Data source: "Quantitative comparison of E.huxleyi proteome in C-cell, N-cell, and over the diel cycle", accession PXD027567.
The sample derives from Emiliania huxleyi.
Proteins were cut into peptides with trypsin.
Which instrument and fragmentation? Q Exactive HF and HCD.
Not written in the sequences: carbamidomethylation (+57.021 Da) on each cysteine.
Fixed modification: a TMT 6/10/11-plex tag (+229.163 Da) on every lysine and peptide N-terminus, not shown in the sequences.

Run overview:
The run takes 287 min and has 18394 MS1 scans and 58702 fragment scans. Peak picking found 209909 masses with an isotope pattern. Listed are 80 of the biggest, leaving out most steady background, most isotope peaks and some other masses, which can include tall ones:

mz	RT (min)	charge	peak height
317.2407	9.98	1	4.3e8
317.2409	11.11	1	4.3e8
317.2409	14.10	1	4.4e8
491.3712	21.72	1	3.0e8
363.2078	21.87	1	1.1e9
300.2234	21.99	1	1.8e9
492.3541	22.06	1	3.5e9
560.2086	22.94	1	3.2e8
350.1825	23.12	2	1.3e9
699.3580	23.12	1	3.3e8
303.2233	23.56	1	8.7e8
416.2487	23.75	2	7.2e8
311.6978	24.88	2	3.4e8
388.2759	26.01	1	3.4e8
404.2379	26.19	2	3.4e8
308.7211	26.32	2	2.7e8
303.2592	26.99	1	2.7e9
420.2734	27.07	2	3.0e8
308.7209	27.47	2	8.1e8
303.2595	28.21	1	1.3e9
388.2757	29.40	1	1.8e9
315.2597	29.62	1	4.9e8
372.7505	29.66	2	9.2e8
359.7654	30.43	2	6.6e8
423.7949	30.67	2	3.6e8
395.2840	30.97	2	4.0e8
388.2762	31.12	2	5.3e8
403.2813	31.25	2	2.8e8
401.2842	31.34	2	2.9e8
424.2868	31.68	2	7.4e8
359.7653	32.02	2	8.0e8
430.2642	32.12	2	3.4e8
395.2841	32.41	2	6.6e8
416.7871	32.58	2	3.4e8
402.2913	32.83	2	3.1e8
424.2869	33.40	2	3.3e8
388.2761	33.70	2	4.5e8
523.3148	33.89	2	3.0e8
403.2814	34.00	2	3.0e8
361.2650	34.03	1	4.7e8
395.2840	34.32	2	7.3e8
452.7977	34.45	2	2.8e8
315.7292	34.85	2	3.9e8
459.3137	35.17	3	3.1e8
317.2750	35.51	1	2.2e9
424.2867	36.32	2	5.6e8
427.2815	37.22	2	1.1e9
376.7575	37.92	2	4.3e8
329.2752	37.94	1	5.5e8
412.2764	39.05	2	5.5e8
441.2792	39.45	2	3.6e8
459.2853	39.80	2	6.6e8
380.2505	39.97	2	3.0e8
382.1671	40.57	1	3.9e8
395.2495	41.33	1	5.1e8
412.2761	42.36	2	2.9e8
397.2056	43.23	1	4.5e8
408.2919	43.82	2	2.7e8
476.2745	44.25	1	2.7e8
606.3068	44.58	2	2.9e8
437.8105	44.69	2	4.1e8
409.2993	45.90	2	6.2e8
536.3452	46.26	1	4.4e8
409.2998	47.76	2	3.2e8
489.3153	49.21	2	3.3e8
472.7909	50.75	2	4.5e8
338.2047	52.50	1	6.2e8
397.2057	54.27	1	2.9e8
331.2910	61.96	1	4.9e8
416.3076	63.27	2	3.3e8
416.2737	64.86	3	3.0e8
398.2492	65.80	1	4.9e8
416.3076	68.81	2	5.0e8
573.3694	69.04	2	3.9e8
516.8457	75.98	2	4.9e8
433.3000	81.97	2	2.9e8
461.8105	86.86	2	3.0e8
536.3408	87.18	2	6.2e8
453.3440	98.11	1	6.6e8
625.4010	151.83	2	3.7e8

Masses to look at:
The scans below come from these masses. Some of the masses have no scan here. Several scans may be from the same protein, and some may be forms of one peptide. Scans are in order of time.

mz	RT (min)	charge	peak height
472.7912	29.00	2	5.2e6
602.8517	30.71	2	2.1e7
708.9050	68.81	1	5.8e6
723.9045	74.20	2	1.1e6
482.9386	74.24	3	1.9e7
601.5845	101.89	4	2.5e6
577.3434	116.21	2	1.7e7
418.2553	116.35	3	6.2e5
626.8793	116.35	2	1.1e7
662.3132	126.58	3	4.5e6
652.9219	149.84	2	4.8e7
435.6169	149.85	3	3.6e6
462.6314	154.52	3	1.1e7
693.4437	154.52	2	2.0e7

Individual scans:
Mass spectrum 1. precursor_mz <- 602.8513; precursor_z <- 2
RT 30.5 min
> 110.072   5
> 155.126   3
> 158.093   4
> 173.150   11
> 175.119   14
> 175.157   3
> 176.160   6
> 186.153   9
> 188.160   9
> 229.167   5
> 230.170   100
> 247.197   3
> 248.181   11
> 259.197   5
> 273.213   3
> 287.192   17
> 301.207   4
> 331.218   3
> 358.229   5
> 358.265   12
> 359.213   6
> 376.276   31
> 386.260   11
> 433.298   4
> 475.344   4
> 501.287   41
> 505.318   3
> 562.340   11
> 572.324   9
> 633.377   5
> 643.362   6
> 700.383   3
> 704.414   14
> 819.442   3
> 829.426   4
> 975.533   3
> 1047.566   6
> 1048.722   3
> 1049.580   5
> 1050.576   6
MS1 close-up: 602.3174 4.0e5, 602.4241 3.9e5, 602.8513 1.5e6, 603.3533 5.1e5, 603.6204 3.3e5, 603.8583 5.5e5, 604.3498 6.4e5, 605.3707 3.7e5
Best match: GVDAAGEK
Confidence in the match: secure
Other possibilities: none
Assignments: 376.276 = y(1) +K, 505.318 = y(2) +E, 562.340 = y(3) +G, 633.377 = y(4) +A, 704.414 = y(5) +A, 819.442 = y(6) +D, 287.192 = b(1) +G, 386.260 = b(2) +V, 501.287 = b(3) +D, 572.324 = b(4) +A, 643.362 = b(5) +A, 700.383 = b(6) +G, 829.426 = b(7) +E, 259.197 = a(1), 358.265 = a(2), 230.170 = cleaved tag

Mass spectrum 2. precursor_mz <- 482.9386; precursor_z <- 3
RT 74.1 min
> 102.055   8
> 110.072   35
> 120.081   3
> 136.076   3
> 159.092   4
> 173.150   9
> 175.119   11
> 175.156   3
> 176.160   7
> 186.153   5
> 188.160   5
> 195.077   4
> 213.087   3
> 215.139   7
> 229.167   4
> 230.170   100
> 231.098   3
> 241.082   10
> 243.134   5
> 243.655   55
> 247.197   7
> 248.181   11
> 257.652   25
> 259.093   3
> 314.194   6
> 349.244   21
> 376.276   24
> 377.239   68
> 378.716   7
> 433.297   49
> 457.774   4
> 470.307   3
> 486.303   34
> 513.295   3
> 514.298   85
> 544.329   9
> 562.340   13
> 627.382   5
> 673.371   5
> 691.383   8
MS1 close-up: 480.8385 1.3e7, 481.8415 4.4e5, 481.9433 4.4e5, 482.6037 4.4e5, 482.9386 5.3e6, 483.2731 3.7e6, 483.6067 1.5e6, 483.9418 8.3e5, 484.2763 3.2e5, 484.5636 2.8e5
Best match: FHLEEEGK
Confidence in the match: secure
Other possibilities: none
Assignments: 376.276 = y(1) +K, 433.297 = y(2) +G, 562.340 = y(3) +E, 691.383 = y(4) +E, 377.239 = b(1) +F, 514.298 = b(2) +H, 257.652 = b(2)++, 627.382 = b(3) +L, 314.194 = b(3)++, 378.716 = b(4)++ +E, 544.329 = y(3)-H2O, 673.371 = y(4)-H2O, 349.244 = a(1), 486.303 = a(2), 215.139 = int. LE-CO, 231.098 = int. EE-CO, 241.082 = int. EE-H2O, 243.134 = int. LE, 259.093 = int. EE, 102.055 = Imm-E, 110.072 = Imm-H, 120.081 = Imm-F, 230.170 = cleaved tag

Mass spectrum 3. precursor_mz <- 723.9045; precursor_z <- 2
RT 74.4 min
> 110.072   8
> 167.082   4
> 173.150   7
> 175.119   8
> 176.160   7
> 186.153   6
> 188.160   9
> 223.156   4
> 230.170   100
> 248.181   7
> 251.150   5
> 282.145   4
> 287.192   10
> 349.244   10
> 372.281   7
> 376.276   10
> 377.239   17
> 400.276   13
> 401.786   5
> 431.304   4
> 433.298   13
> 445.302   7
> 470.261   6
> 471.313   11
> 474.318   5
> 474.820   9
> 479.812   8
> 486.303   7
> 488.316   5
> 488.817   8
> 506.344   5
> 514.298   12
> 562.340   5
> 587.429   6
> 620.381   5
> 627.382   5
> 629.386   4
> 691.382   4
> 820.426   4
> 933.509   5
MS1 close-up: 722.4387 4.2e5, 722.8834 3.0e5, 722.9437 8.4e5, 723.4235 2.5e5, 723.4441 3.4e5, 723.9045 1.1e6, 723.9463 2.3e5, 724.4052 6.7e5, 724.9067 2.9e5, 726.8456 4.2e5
Same neutral mass as scan 2, at another charge and at about the same time. The peaks in common include scan 2's b(1), b(2), b(3), y(1), y(2), y(3) and y(4).
Best match: FHLEEEGK
Confidence in the match: secure
Other possibilities: none
Assignments: 376.276 = y(1) +K, 433.298 = y(2) +G, 562.340 = y(3) +E, 691.382 = y(4) +E, 820.426 = y(5) +E, 933.509 = y(6) +L, 377.239 = b(1) +F, 514.298 = b(2) +H, 627.382 = b(3) +L, 349.244 = a(1), 486.303 = a(2), 110.072 = Imm-H, 230.170 = cleaved tag

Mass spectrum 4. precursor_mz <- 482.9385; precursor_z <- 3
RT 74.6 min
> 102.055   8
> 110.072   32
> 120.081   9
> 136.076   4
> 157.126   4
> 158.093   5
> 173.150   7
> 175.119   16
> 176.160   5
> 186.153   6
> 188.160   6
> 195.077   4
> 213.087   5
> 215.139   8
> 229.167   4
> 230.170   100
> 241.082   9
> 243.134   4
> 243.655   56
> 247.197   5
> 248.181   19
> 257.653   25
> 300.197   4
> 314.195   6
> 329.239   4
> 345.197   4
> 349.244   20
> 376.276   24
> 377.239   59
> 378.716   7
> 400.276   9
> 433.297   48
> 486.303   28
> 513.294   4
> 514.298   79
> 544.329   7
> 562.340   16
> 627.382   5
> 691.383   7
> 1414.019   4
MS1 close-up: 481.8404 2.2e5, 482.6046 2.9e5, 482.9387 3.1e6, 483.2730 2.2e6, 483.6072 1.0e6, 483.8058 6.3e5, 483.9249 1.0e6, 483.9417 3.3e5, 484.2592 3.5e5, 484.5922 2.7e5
The same precursor as scan 2. Recurring here: that scan's b(2)++, b(3), b(3)++, b(4)++, y(1), y(2), y(3) and y(4).
Best match: FHLEEEGK
Confidence in the match: secure
Other possibilities: none
Assignments: 376.276 = y(1) +K, 433.297 = y(2) +G, 562.340 = y(3) +E, 691.383 = y(4) +E, 377.239 = b(1) +F, 514.298 = b(2) +H, 257.653 = b(2)++, 627.382 = b(3) +L, 314.195 = b(3)++, 378.716 = b(4)++ +E, 544.329 = y(3)-H2O, 349.244 = a(1), 486.303 = a(2), 215.139 = int. LE-CO, 243.134 = int. LE, 102.055 = Imm-E, 110.072 = Imm-H, 120.081 = Imm-F, 230.170 = cleaved tag

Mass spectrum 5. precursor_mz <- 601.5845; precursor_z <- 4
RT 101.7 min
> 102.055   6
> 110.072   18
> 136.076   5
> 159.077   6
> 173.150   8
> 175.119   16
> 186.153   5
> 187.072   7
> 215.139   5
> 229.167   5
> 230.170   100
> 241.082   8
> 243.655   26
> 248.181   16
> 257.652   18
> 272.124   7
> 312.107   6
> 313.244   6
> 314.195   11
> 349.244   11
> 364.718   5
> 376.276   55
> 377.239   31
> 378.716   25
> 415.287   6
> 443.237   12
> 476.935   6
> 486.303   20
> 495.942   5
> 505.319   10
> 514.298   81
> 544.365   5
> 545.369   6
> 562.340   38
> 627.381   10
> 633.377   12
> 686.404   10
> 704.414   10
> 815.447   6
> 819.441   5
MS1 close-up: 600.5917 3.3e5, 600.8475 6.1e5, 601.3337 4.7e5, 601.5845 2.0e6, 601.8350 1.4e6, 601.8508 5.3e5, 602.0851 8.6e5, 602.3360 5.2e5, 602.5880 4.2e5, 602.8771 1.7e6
Relative to scan 3, this peptide measures about 956.51 Da heavier. Recurring here: scan 3's b(1), b(2), b(3) and y(1).
Best match: FHLEEEGKGVDAAGEK
Confidence in the match: secure
Other possibilities: none
Assignments: 376.276 = y(1) +K, 505.319 = y(2) +E, 562.340 = y(3) +G, 633.377 = y(4) +A, 704.414 = y(5) +A, 819.441 = y(6) +D, 377.239 = b(1) +F, 514.298 = b(2) +H, 257.652 = b(2)++, 627.381 = b(3) +L, 314.195 = b(3)++, 378.716 = b(4)++ +E, 443.237 = b(5)++ +E, 476.935 = b(8)+++ +EGK, 495.942 = b(9)+++ +G, 686.404 = y(5)-H2O, 815.447 = y(12)-H2O++, 349.244 = a(1), 486.303 = a(2), 159.077 = int. EG-CO, 187.072 = int. EG, 272.124 = int. GVD, 415.287 = int. GK, 102.055 = Imm-E, 110.072 = Imm-H, 230.170 = cleaved tag

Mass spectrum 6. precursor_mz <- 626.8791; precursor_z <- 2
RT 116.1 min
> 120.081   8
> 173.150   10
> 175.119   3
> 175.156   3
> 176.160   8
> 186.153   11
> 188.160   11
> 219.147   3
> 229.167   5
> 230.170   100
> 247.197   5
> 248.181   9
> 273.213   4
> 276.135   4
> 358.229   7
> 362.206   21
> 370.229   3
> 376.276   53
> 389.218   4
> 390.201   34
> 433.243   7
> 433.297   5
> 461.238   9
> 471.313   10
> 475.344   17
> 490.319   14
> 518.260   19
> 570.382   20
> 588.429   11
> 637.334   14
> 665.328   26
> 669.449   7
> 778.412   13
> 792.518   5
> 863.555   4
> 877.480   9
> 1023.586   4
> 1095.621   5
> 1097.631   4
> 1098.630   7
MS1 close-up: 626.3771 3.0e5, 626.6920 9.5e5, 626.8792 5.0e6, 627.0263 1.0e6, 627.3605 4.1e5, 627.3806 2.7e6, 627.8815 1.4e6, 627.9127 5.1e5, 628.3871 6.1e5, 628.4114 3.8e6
Best match: CAGFLVK
Confidence in the match: secure
Other possibilities: none
Assignments: 376.276 = y(1) +K, 475.344 = y(2) +V, 588.429 = y(3) +L, 792.518 = y(5) +GF, 863.555 = y(6) +A, 390.201 = b(1) +C, 461.238 = b(2) +A, 518.260 = b(3) +G, 665.328 = b(4) +F, 778.412 = b(5) +L, 877.480 = b(6) +V, 362.206 = a(1), 433.243 = a(2), 637.334 = a(4), 276.135 = int. AGF, 389.218 = int. AGFL, 120.081 = Imm-F, 230.170 = cleaved tag

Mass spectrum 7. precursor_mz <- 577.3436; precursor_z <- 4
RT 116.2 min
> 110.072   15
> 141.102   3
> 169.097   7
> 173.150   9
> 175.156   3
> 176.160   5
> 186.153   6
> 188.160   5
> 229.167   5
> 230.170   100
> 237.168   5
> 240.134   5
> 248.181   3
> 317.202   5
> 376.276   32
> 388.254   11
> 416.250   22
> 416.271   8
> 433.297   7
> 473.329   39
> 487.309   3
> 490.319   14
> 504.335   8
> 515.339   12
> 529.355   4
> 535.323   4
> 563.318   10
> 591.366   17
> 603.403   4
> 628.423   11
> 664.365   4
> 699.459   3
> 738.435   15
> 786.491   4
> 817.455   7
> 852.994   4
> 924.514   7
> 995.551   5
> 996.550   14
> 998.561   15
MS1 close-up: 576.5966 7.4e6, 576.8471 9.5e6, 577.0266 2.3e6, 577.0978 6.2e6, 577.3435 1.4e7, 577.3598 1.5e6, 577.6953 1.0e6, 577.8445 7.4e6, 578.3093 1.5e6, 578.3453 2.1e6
Best match: SVVLASHLGRPDGN(deam)VVPK with an M+2 precursor
Confidence in the match: favoured
Other possibilities: none
Assignments: 376.276 = y(1) +K, 473.329 = y(2) +P, 237.168 = y(2)++, 317.202 = b(1) +S, 416.271 = b(2) +V, 515.339 = b(3) +V, 628.423 = b(4) +L, 699.459 = b(5) +A, 786.491 = b(6) +S, 110.072 = Imm-H, 230.170 = cleaved tag

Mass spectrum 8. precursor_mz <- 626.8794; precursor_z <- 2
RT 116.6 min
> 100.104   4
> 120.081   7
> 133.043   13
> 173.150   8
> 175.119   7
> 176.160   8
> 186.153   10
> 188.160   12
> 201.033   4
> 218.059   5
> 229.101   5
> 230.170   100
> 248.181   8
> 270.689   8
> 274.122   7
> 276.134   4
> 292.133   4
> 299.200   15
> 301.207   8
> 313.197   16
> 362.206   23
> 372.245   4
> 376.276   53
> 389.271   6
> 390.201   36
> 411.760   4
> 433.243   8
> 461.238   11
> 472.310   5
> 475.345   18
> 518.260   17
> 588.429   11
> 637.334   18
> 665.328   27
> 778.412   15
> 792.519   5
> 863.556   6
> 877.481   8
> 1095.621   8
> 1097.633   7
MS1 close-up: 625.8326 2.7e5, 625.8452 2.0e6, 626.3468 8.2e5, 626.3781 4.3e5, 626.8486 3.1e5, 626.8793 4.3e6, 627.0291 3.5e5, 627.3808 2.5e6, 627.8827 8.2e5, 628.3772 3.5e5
The same precursor as scan 6. Recurring here: that scan's b(4), b(5), b(6), y(1), y(2), y(3), y(5) and y(6).
Best match: CAGFLVK
Confidence in the match: secure
Other possibilities: none
Assignments: 376.276 = y(1) +K, 475.345 = y(2) +V, 588.429 = y(3) +L, 792.519 = y(5) +GF, 863.556 = y(6) +A, 390.201 = b(1) +C, 461.238 = b(2) +A, 518.260 = b(3) +G, 665.328 = b(4) +F, 778.412 = b(5) +L, 877.481 = b(6) +V, 362.206 = a(1), 433.243 = a(2), 637.334 = a(4), 276.134 = int. AGF, 120.081 = Imm-F, 133.043 = Imm-C(cam), 230.170 = cleaved tag

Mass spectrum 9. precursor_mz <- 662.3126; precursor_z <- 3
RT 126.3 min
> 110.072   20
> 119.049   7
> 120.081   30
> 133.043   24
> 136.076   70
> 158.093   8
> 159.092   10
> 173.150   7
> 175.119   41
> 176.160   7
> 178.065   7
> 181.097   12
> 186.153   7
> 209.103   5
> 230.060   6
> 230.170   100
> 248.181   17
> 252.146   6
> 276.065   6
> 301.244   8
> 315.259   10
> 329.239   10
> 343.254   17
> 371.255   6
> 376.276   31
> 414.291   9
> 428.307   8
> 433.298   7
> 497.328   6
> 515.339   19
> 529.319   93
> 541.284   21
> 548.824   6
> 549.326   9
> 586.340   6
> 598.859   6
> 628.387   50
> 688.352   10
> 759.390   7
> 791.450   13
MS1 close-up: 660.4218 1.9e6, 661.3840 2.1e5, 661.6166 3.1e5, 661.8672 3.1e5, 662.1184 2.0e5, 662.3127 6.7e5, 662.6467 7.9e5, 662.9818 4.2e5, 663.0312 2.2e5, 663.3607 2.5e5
Best match: LADVYCCDAFGTAHR
Confidence in the match: secure
Other possibilities: none
Assignments: 175.119 = y(1) +R, 541.284 = y(5), 688.352 = y(6) +F, 759.390 = y(7) +A, 343.254 = b(1) +L, 414.291 = b(2) +A, 529.319 = b(3) +D, 628.387 = b(4) +V, 791.450 = b(5) +Y, 158.093 = y(1)-NH3, 315.259 = a(1), 209.103 = int. AH, 276.065 = int. CD, 110.072 = Imm-H, 120.081 = Imm-F, 133.043 = Imm-C(cam), 136.076 = Imm-Y, 230.170 = cleaved tag

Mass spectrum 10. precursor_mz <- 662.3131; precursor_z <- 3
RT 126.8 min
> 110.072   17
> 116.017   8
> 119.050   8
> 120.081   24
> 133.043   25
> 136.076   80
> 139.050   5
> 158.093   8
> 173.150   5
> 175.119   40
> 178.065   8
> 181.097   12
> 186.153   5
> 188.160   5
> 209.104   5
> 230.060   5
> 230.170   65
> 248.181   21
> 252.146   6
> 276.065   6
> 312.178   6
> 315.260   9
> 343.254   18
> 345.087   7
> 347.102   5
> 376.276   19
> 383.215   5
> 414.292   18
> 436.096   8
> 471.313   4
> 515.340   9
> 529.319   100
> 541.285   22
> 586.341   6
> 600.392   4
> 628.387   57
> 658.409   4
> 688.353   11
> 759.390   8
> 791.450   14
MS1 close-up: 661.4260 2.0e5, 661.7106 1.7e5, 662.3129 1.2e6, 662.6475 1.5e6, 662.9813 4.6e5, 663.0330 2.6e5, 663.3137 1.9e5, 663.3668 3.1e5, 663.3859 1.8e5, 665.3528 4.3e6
The same precursor as scan 9. The peaks in common include that scan's b(2), b(3), b(4), b(5), y(1), y(5), y(6) and y(7).
Best match: LADVYCCDAFGTAHR
Confidence in the match: secure
Other possibilities: none
Assignments: 175.119 = y(1) +R, 312.178 = y(2) +H, 383.215 = y(3) +A, 541.285 = y(5) +GT, 688.353 = y(6) +F, 759.390 = y(7) +A, 343.254 = b(1) +L, 414.292 = b(2) +A, 529.319 = b(3) +D, 628.387 = b(4) +V, 791.450 = b(5) +Y, 158.093 = y(1)-NH3, 315.260 = a(1), 600.392 = a(4), 209.104 = int. AH, 276.065 = int. CD, 347.102 = int. CDA, 436.096 = int. CCD, 110.072 = Imm-H, 120.081 = Imm-F, 133.043 = Imm-C(cam), 136.076 = Imm-Y, 230.170 = cleaved tag

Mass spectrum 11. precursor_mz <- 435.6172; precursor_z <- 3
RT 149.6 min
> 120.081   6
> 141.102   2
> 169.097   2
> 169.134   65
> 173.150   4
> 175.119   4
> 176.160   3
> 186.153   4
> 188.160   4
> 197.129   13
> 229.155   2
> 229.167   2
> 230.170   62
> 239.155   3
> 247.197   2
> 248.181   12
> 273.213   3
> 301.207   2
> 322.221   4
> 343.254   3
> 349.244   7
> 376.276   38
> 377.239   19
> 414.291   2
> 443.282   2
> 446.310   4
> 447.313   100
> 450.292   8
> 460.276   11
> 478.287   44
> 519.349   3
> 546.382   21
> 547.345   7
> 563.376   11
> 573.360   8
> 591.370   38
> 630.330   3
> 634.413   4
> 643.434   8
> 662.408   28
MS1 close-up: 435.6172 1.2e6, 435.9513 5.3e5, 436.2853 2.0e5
Best match: FTLAPVAK
Confidence in the match: secure
Other possibilities: none
Assignments: 376.276 = y(1) +K, 447.313 = y(2) +A, 546.382 = y(3) +V, 643.434 = y(4) +P, 322.221 = y(4)++, 377.239 = b(1) +F, 478.287 = b(2) +T, 591.370 = b(3) +L, 662.408 = b(4) +A, 460.276 = b(2)-H2O, 573.360 = b(3)-H2O, 349.244 = a(1), 450.292 = a(2), 563.376 = a(3), 634.413 = a(4), 141.102 = int. AP-CO, 169.097 = int. AP, 169.134 = int. PV-CO, 197.129 = int. PV, 120.081 = Imm-F, 230.170 = cleaved tag

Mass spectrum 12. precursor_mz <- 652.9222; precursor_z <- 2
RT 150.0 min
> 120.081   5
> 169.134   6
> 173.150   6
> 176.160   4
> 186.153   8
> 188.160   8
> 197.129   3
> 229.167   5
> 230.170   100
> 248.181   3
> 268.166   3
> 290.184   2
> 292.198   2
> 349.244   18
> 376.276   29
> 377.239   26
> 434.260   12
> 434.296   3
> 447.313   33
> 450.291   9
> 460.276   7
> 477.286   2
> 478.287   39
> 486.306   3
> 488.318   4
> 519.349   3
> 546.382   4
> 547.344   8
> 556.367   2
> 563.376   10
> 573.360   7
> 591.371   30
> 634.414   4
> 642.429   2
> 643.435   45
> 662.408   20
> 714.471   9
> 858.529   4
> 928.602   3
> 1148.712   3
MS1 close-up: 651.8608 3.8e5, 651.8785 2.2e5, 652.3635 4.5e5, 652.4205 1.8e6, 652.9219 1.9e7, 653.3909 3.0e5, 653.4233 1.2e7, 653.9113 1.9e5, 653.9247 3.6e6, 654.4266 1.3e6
Same neutral mass as scan 11, in a different charge state and at about the same time. Recurring here: that scan's b(1), b(2), b(3), b(4), y(1), y(2), y(3) and y(4).
Best match: FTLAPVAK
Confidence in the match: secure
Other possibilities: none
Assignments: 376.276 = y(1) +K, 447.313 = y(2) +A, 546.382 = y(3) +V, 643.435 = y(4) +P, 714.471 = y(5) +A, 928.602 = y(7) +TL, 377.239 = b(1) +F, 478.287 = b(2) +T, 591.371 = b(3) +L, 662.408 = b(4) +A, 858.529 = b(6) +PV, 460.276 = b(2)-H2O, 573.360 = b(3)-H2O, 349.244 = a(1), 450.291 = a(2), 563.376 = a(3), 634.414 = a(4), 169.134 = int. PV-CO, 197.129 = int. PV, 268.166 = int. APV, 120.081 = Imm-F, 230.170 = cleaved tag

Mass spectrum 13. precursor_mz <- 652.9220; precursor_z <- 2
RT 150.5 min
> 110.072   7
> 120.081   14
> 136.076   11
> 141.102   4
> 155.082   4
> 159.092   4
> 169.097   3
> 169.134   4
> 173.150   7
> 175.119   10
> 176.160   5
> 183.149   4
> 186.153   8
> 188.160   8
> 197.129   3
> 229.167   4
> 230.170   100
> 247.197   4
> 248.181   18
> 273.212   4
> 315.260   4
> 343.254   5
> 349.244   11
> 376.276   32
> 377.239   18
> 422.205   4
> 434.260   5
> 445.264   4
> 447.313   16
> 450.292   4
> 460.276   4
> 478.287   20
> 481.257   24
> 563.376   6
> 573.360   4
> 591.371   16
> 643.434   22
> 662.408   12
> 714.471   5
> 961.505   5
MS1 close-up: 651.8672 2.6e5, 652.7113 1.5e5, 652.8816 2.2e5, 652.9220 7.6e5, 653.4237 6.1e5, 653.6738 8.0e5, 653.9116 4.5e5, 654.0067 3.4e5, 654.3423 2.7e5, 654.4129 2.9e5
The same neutral mass as scan 11, at another charge. Recurring here: scan 11's b(1), b(2), b(3), b(4), y(1), y(2) and y(4).
Best match: FTLAPVAK
Confidence in the match: secure
Other possibilities: none
Assignments: 376.276 = y(1) +K, 447.313 = y(2) +A, 643.434 = y(4) +PV, 714.471 = y(5) +A, 377.239 = b(1) +F, 478.287 = b(2) +T, 591.371 = b(3) +L, 662.408 = b(4) +A, 460.276 = b(2)-H2O, 573.360 = b(3)-H2O, 349.244 = a(1), 450.292 = a(2), 563.376 = a(3), 141.102 = int. AP-CO, 169.097 = int. AP, 169.134 = int. PV-CO, 197.129 = int. PV, 120.081 = Imm-F, 230.170 = cleaved tag

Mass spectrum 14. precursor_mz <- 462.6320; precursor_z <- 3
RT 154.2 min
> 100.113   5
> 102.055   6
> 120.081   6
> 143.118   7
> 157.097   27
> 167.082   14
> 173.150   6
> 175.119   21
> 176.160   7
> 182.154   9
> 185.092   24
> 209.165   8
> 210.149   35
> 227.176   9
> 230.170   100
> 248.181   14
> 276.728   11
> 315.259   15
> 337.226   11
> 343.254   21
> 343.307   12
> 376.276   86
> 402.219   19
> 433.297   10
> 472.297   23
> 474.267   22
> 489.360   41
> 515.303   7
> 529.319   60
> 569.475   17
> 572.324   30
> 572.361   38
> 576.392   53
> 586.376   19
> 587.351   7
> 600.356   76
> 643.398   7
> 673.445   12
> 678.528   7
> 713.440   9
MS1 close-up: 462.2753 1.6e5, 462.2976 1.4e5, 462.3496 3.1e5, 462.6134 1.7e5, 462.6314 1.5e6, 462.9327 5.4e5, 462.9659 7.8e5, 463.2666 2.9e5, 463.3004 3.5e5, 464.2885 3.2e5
Best match: IEGALPSIK
Confidence in the match: secure
Other possibilities: none
Assignments: 376.276 = y(1) +K, 489.360 = y(2) +I, 576.392 = y(3) +S, 673.445 = y(4) +P, 337.226 = y(4)++, 343.254 = b(1) +I, 472.297 = b(2) +E, 529.319 = b(3) +G, 600.356 = b(4) +A, 713.440 = b(5) +L, 315.259 = a(1), 572.361 = a(4), 157.097 = int. PS-CO, 167.082 = int. PS-H2O, 185.092 = int. PS, 102.055 = Imm-E, 230.170 = cleaved tag

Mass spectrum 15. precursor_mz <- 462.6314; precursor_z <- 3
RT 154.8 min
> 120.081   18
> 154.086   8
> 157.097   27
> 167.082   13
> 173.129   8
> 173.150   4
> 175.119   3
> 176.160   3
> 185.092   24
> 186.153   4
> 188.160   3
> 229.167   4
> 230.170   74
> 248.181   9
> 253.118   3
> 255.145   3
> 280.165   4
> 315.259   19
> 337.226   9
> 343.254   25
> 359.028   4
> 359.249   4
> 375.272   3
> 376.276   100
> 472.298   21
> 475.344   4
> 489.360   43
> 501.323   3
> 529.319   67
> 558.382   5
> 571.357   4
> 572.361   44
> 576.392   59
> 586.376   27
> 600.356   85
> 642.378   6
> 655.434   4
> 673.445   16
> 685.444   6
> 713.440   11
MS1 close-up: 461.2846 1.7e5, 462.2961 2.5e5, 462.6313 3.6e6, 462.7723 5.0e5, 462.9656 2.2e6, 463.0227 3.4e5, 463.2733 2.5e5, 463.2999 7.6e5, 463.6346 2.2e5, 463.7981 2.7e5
Same precursor as scan 14. The peaks in common include that scan's b(3), b(4), b(5), y(1), y(2), y(3), y(4) and y(4)++.
Best match: IEGALPSIK
Confidence in the match: secure
Other possibilities: none
Assignments: 376.276 = y(1) +K, 489.360 = y(2) +I, 576.392 = y(3) +S, 673.445 = y(4) +P, 337.226 = y(4)++, 343.254 = b(1) +I, 472.298 = b(2) +E, 529.319 = b(3) +G, 600.356 = b(4) +A, 713.440 = b(5) +L, 359.249 = y(1)-NH3, 558.382 = y(3)-H2O, 655.434 = y(4)-H2O, 315.259 = a(1), 501.323 = a(3), 572.361 = a(4), 685.444 = a(5), 157.097 = int. PS-CO, 167.082 = int. PS-H2O, 185.092 = int. PS, 230.170 = cleaved tag

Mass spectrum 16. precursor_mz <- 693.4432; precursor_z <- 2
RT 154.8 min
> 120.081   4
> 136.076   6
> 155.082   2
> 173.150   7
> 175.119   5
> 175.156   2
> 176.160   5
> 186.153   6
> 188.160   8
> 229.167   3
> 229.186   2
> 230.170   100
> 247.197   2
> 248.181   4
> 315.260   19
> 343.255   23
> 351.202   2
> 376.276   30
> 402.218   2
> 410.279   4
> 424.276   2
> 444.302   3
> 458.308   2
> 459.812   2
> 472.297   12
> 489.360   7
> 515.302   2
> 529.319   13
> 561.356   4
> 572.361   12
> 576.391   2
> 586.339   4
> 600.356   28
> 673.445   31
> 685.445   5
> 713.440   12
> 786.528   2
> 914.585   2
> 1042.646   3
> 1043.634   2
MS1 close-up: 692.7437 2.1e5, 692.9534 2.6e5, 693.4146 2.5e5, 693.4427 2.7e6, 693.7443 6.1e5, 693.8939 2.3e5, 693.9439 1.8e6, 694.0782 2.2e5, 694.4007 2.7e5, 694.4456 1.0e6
Same neutral mass as scan 15, in a different charge state and at about the same time. Shared peaks include that scan's b(2), b(3), b(4), b(5), y(1), y(2), y(3) and y(4).
Best match: IEGALPSIK
Confidence in the match: secure
Other possibilities: none
Assignments: 376.276 = y(1) +K, 489.360 = y(2) +I, 576.391 = y(3) +S, 673.445 = y(4) +P, 786.528 = y(5) +L, 914.585 = y(7) +GA, 1043.634 = y(8) +E, 343.255 = b(1) +I, 472.297 = b(2) +E, 529.319 = b(3) +G, 600.356 = b(4) +A, 713.440 = b(5) +L, 315.260 = a(1), 444.302 = a(2), 572.361 = a(4), 685.445 = a(5), 230.170 = cleaved tag

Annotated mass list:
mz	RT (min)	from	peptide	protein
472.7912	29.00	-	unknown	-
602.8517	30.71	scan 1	GVDAAGEK	Phosphoglycerate kinase (R1F8J4)
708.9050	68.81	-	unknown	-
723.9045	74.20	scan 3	FHLEEEGK	Phosphoglycerate kinase (R1F8J4)
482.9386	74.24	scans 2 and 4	FHLEEEGK	Phosphoglycerate kinase (R1F8J4)
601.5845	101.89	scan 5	FHLEEEGKGVDAAGEK	Phosphoglycerate kinase (R1F8J4)
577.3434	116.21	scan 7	SVVLASHLGRPDGN(deam)VVPK with an M+2 precursor (uncertain)	Phosphoglycerate kinase (R1F8J4), if the peptide is right
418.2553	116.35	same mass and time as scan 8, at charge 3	CAGFLVK	Phosphoglycerate kinase (R1F8J4)
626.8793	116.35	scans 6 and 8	CAGFLVK	Phosphoglycerate kinase (R1F8J4)
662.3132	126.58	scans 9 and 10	LADVYCCDAFGTAHR	Phosphoglycerate kinase (R1F8J4)
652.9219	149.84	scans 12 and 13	FTLAPVAK	Phosphoglycerate kinase (R1F8J4)
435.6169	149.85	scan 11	FTLAPVAK	Phosphoglycerate kinase (R1F8J4)
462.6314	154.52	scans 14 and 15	IEGALPSIK	Phosphoglycerate kinase (R1F8J4)
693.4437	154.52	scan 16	IEGALPSIK	Phosphoglycerate kinase (R1F8J4)

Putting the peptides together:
- Scans 1, 2, 3, 4, 5, 6, 8, 9, 10, 11, 12, 13, 14, 15 and 16: 7 peptides of Phosphoglycerate kinase (EMIHUDRAFT_442739, R1F8J4). These scans cover residues 44-52, 79-86, 127-142, 160-174 and 188-194 of its 421 residues. Scan 7 may belong here too.